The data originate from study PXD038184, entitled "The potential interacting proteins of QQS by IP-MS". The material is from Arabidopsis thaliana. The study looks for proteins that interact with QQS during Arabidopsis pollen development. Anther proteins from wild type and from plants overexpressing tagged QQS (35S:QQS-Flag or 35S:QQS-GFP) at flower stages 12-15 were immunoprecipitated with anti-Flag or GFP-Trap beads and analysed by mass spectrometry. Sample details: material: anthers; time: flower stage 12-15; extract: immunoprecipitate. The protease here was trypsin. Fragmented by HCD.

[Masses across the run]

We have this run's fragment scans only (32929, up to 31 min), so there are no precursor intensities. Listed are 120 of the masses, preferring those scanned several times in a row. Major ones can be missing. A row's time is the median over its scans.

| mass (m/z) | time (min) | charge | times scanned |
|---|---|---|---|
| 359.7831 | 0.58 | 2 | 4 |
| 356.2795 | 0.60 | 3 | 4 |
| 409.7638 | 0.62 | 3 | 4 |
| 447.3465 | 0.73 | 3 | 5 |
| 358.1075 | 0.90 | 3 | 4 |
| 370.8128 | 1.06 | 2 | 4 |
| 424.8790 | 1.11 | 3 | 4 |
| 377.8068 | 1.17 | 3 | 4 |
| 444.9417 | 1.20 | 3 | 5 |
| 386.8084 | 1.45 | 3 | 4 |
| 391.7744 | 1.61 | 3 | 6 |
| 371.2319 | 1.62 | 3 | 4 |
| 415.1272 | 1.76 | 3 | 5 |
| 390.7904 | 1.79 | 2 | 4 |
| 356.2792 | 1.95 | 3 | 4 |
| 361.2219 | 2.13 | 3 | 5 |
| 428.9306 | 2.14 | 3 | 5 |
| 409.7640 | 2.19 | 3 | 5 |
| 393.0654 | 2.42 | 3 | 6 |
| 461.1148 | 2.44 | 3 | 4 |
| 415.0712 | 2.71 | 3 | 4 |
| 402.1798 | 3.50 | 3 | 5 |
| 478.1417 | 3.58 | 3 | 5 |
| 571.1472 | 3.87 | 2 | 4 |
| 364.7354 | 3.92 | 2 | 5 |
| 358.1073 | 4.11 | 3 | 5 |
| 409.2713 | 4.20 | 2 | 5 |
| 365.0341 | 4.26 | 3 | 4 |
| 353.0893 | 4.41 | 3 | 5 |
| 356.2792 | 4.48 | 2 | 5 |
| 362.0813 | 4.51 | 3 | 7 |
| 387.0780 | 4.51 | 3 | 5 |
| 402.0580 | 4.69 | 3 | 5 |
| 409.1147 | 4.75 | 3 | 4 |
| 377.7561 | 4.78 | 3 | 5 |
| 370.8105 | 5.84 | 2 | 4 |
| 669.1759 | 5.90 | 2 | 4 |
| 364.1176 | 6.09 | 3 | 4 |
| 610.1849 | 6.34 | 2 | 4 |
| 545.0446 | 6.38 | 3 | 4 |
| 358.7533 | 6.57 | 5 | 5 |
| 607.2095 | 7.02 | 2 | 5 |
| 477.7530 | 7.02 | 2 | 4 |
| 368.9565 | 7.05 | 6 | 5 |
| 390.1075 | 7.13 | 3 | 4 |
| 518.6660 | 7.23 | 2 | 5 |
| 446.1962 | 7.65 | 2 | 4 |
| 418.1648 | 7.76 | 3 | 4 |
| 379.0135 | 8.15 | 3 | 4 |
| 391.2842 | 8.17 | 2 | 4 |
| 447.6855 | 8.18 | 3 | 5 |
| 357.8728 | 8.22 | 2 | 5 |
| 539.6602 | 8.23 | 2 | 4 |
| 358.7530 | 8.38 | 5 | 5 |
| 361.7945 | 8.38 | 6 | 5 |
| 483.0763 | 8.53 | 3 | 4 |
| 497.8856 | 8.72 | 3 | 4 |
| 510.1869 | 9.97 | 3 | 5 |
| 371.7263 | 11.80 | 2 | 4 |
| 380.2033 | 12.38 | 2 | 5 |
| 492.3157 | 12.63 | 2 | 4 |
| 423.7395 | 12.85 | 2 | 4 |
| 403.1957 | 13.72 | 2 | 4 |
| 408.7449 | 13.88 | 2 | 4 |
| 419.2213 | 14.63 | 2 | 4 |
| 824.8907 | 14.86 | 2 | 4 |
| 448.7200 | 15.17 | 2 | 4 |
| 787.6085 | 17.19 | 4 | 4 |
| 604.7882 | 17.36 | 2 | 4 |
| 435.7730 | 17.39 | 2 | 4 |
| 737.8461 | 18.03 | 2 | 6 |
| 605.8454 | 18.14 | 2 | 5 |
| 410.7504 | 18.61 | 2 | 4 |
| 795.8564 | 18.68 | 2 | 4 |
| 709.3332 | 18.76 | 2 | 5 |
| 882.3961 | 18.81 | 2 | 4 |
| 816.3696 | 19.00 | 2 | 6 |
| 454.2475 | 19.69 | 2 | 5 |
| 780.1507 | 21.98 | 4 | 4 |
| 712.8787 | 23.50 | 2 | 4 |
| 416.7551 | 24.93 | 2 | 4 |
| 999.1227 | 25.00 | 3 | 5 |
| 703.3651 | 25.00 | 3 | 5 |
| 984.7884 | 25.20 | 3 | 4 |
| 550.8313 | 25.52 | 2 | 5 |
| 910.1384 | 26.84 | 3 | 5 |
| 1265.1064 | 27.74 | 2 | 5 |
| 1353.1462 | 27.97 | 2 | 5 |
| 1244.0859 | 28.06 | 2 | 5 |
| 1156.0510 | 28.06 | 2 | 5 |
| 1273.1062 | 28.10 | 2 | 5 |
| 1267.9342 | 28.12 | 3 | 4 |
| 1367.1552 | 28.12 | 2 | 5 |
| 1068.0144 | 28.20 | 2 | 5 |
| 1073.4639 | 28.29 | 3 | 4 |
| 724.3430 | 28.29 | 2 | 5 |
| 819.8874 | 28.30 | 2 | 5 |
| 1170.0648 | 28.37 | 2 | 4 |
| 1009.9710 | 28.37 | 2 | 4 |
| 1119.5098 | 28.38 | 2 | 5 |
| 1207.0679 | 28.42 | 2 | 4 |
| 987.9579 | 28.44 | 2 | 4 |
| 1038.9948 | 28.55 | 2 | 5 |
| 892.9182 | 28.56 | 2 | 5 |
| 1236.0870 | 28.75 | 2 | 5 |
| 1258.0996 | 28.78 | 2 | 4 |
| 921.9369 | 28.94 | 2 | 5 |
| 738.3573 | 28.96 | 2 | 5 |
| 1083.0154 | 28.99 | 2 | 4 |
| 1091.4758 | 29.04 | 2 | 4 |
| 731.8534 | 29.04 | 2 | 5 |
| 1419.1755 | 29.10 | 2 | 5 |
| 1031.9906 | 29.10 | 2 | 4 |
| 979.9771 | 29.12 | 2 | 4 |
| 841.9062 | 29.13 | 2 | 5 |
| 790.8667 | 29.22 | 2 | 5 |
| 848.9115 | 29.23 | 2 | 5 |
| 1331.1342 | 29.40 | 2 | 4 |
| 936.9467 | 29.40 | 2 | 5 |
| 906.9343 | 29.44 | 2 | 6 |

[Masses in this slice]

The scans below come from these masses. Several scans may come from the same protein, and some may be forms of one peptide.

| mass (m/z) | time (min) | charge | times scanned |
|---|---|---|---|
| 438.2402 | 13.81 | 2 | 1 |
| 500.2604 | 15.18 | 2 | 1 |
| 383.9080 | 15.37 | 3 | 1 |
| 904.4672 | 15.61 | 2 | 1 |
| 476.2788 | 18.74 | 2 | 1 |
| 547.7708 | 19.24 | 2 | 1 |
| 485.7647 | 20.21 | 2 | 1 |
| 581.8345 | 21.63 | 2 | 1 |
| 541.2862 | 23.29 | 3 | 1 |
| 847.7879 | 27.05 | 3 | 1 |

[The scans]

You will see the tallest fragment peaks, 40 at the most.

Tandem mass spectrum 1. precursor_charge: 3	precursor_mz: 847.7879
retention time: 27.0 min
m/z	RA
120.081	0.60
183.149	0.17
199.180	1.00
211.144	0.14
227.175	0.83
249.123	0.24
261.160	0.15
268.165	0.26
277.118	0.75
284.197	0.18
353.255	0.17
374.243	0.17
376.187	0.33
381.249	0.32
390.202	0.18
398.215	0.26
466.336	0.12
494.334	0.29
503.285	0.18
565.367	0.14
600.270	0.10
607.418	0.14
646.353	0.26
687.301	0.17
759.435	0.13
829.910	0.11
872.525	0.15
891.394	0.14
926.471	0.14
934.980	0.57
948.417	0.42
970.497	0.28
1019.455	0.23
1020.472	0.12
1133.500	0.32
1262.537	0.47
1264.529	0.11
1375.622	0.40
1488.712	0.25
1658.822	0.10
Peak assignments: 199.180: a2 | 227.175: b2 | 277.118: int FE | 120.081: F immonium | 934.980: y18^2 | 1262.537: y12 | 948.417: y9 | 1375.622: y13 | 376.187: int FEV | 381.249: int VAPL | 1133.500: y11 | 494.334: int PLGLL | 970.497: y19^2 | 398.215: y3 | 268.165: int VAP | 1488.712: y14 | 249.123: int FE-28 | 1019.455: y10 | 503.285: b4 | 284.197: int LGL | 390.202: int LFE | 374.243: b3 | 687.301: y6 | 183.149: int PL-28 | 261.160: int LF | 607.418: int PLGLLI | 926.471: y18-17^2 | 211.144: int PL | 891.394: y8 | 829.910: y16^2 | 600.270: y5 | 1658.822: y16
Call: LLFEVAPLGLLIENAGGFSSDGH(+57.02)K
Estimated probability: 70%

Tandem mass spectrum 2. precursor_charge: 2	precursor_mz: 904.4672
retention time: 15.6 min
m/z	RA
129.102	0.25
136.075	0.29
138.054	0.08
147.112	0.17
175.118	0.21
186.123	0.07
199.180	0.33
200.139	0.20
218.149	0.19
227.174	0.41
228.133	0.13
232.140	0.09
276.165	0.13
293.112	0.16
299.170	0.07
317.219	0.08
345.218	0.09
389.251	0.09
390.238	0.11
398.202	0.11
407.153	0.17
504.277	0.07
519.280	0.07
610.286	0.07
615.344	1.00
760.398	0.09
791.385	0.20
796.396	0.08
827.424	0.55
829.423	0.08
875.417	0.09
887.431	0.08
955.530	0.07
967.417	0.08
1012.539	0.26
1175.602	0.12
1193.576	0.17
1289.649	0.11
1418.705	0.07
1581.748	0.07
Peak assignments: 615.344: y6 | 827.424: y8 | 227.174: b2 | 199.180: a2 | 136.075: Y immonium | 1012.539: y10 | 129.102: y1-18 | 791.385: y14^2 | 200.139: y2-18 | 218.149: y2 | 1193.576: b10 | 407.153: int YEN | 147.112: y1 | 293.112: int YE | 1175.602: y11 | 1289.649: y12 | 390.238: b3 | 398.202: int GKPD | 317.219: y3 | 796.396: b6 | 186.123: int GK | 1418.705: y13 | 955.530: y9 | 610.286: int PDPSNV | 519.280: b4 | 1581.748: y14
Call: ILYENYGKPDPSNVAK
Estimated probability: 99%

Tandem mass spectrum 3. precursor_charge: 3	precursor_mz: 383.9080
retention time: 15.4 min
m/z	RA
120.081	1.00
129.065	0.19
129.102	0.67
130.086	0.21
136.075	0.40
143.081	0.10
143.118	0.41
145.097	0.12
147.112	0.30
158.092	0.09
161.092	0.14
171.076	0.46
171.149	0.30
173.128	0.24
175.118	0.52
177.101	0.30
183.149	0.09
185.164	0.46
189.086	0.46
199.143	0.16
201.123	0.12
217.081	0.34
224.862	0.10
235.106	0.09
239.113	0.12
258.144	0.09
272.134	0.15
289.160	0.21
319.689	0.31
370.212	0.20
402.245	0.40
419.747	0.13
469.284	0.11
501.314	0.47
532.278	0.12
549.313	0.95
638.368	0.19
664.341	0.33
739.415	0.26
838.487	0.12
Peak assignments: 175.118: y1 | 501.314: y5 | 185.164: a2 | 319.689: y6^2 | 739.415: y7 | 370.212: y7^2 | 638.368: y6 | 419.747: y8^2 | 838.487: y8 | 469.284: y9^2 | 158.092: y1-17
Call: VIVVTHGGVLR
Estimated probability: 85%

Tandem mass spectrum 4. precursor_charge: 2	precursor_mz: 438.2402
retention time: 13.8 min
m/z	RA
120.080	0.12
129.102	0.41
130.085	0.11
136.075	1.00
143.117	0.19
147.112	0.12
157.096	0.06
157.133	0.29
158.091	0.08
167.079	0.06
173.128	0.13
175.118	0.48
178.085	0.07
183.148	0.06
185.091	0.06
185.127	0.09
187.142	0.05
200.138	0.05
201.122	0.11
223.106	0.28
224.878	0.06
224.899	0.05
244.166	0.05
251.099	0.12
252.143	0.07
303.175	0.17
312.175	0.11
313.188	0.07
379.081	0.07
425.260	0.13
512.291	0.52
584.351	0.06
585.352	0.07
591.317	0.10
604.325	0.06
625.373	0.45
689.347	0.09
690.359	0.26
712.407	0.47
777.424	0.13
Peak assignments: 136.075: Y immonium | 512.291: y4 | 175.118: y1 | 712.407: y6 | 625.373: y5 | 223.106: a2 | 425.260: y3 | 173.128: int SL-28 | 251.099: b2 | 201.122: int SL | 312.175: y2 | 158.091: y1-17 | 313.188: y5^2
Call: YSLSIHR
Estimated probability: 99%

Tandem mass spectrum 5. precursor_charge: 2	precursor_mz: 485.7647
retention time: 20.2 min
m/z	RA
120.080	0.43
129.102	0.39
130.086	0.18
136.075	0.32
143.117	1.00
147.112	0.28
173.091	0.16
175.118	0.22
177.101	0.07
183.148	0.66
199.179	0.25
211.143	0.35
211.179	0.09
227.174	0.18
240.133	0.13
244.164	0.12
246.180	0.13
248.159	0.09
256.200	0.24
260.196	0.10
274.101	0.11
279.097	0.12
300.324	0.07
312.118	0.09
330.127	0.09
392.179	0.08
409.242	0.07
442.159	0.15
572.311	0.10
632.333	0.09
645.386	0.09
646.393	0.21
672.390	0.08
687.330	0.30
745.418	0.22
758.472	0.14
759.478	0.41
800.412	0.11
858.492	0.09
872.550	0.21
Peak assignments: 143.117: a1 | 129.102: y1-18 | 136.075: Y immonium | 687.330: y5 | 147.112: y1 | 256.200: a2 | 130.086: y1-17 | 442.159: int DYY | 246.180: y2 | 800.412: y6 | 572.311: y4 | 392.179: int IDY | 409.242: y3
Call: (+57.02)-LIDYYVK
Estimated probability: 90%

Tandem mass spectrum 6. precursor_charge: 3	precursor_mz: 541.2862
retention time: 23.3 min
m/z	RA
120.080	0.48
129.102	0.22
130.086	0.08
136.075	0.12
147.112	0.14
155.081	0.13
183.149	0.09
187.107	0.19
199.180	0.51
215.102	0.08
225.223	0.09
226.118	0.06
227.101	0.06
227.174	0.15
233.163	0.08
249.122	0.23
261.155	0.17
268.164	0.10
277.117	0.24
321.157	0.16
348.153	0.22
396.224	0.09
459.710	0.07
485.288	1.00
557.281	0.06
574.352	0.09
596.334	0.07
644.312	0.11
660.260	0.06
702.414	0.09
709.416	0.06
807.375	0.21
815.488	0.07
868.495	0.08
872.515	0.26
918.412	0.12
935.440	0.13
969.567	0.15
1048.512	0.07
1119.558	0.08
Peak assignments: 199.180: a2 | 120.080: F immonium | 348.153: int FEA | 129.102: y1-18 | 807.375: y6 | 321.157: y2 | 227.174: b2 | 147.112: y1 | 935.440: y7 | 136.075: Y immonium | 918.412: y7-17 | 644.312: y5 | 1119.558: y9 | 130.086: y1-17 | 1048.512: y8 | 459.710: y7-17^2 | 557.281: y4
Call: LLFEALQYSHVC(+71.04)K
Estimated probability: 90%

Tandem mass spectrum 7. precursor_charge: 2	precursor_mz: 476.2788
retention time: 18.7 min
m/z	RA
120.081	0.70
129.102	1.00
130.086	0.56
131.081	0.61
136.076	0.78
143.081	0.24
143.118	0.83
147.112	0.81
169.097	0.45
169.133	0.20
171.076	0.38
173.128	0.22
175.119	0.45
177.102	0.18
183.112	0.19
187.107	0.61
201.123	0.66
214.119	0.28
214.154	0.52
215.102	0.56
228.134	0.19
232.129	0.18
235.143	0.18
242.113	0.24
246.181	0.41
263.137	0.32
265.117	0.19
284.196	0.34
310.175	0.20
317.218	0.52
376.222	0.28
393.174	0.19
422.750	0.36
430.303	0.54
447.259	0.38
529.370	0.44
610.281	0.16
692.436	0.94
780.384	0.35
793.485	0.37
Peak assignments: 129.102: y1-18 | 692.436: y6 | 147.112: y1 | 136.076: Y immonium | 131.081: a1 | 130.086: y1-17 | 430.303: y4 | 317.218: y3 | 529.370: y5 | 246.181: y2 | 447.259: int YVLA | 793.485: y7 | 284.196: int VLA | 376.222: int YVL | 242.113: b2-18 | 232.129: a2
Call: (+57.02)-TTYVLAVK
Estimated probability: 85%

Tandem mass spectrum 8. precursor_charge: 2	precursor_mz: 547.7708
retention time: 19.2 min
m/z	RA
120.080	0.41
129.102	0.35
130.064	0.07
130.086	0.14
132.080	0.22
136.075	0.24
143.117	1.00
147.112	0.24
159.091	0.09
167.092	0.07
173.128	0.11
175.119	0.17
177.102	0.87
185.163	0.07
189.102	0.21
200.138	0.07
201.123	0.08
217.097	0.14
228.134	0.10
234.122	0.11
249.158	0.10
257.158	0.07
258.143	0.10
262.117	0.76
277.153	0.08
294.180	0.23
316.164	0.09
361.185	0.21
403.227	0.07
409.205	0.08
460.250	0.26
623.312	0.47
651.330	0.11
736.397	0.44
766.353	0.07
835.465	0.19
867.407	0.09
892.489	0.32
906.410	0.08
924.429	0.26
Peak assignments: 143.117: a1 | 120.080: F immonium | 129.102: y1-18 | 924.429: y8 | 147.112: y1 | 294.180: y2 | 130.086: y1-17 | 651.330: y5 | 228.134: b2 | 867.407: y7 | 906.410: y8-18 | 277.153: y2-17 | 409.205: y3 | 766.353: y6 | 200.138: a2
Call: (+57.02)-IGTDIEDFK
Estimated probability: 85%

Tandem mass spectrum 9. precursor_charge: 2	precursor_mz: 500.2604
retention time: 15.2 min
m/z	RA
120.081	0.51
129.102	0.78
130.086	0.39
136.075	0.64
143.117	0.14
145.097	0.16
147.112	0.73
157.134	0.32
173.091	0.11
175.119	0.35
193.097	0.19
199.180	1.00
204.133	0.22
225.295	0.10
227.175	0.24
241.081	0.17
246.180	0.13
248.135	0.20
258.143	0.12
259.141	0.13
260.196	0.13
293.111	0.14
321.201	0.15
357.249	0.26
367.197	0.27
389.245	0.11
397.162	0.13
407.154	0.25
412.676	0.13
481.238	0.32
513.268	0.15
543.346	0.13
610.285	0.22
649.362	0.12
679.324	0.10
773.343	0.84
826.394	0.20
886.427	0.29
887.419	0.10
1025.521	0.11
Against scan 2, this peptide measures about 808.41 Da lighter. The peaks in common include that scan's b2 and y1. Moved by the same mass: scan 2's y11 to 367.197 (y3 here), y12 to 481.238 (y4 here), y13 to 610.285 (y5 here), y14 to 773.343 (y6 here).
Peak assignments: 199.180: a2 | 773.343: y6 | 129.102: y1-18 | 147.112: y1 | 136.075: Y immonium | 130.086: y1-17 | 481.238: y4 | 886.427: y7 | 367.197: y3 | 407.154: int YEN | 227.175: b2 | 610.285: y5 | 204.133: y2 | 293.111: int YE
Call: ILYENYGK
Estimated probability: 99%

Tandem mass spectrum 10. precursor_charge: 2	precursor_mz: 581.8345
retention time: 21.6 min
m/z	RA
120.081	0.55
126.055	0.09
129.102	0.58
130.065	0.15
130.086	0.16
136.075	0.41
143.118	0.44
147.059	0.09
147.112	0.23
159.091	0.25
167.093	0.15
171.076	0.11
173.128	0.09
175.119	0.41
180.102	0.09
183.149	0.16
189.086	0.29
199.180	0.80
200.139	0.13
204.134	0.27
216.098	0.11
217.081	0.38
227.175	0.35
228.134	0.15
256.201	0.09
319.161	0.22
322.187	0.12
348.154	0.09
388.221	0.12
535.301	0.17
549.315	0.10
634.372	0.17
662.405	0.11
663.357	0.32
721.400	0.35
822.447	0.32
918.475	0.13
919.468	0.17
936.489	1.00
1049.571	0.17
Peak assignments: 936.489: y8 | 199.180: a2 | 120.081: F immonium | 175.119: y1 | 721.400: y6 | 227.175: b2 | 822.447: y7 | 189.086: int TS | 919.468: y8-17 | 634.372: y5 | 1049.571: y9 | 535.301: y4 | 228.134: int LN | 200.139: int LN-28 | 918.475: y8-18 | 322.187: y2 | 216.098: int NT | 171.076: int TS-18
Call: ILNTSVNVFR
Estimated probability: 99%

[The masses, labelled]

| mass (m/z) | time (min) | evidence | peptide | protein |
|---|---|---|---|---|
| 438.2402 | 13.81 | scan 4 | YSLSIHR | FPS1 |
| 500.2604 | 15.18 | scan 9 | ILYENYGK | FPS1 (or a close relative) |
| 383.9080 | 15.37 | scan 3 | VIVVTHGGVLR | - |
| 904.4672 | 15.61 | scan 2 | ILYENYGKPDPSNVAK | FPS1 |
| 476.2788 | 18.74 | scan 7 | (+57.02)-TTYVLAVK | At3g55800 |
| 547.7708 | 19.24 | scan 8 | (+57.02)-IGTDIEDFK | FPS1 (or a close relative) |
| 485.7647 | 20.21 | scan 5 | (+57.02)-LIDYYVK | At3g55800 |
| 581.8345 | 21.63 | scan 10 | ILNTSVNVFR | At3g50520 |
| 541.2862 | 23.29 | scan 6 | LLFEALQYSHVC(+71.04)K | At3g55800 |
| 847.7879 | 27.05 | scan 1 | LLFEVAPLGLLIENAGGFSSDGH(+57.02)K (uncertain) | At3g55800, if the peptide is right |

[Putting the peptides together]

- Scans 2, 4, 8 and 9: 4 peptides of Farnesyl pyrophosphate synthase 1, mitochondrial (FPS1, Q09152). These scans cover residues 220-226, 289-297 and 316-331 of its 384 residues. 2 of the peptides could also come from a close relative.
- Scans 5, 6 and 7: 3 peptides of Sedoheptulose-1,7-bisphosphatase, chloroplastic (At3g55800, P46283). These scans cover residues 139-151, 223-230 and 278-284 of its 393 residues. Scan 1 may belong here too.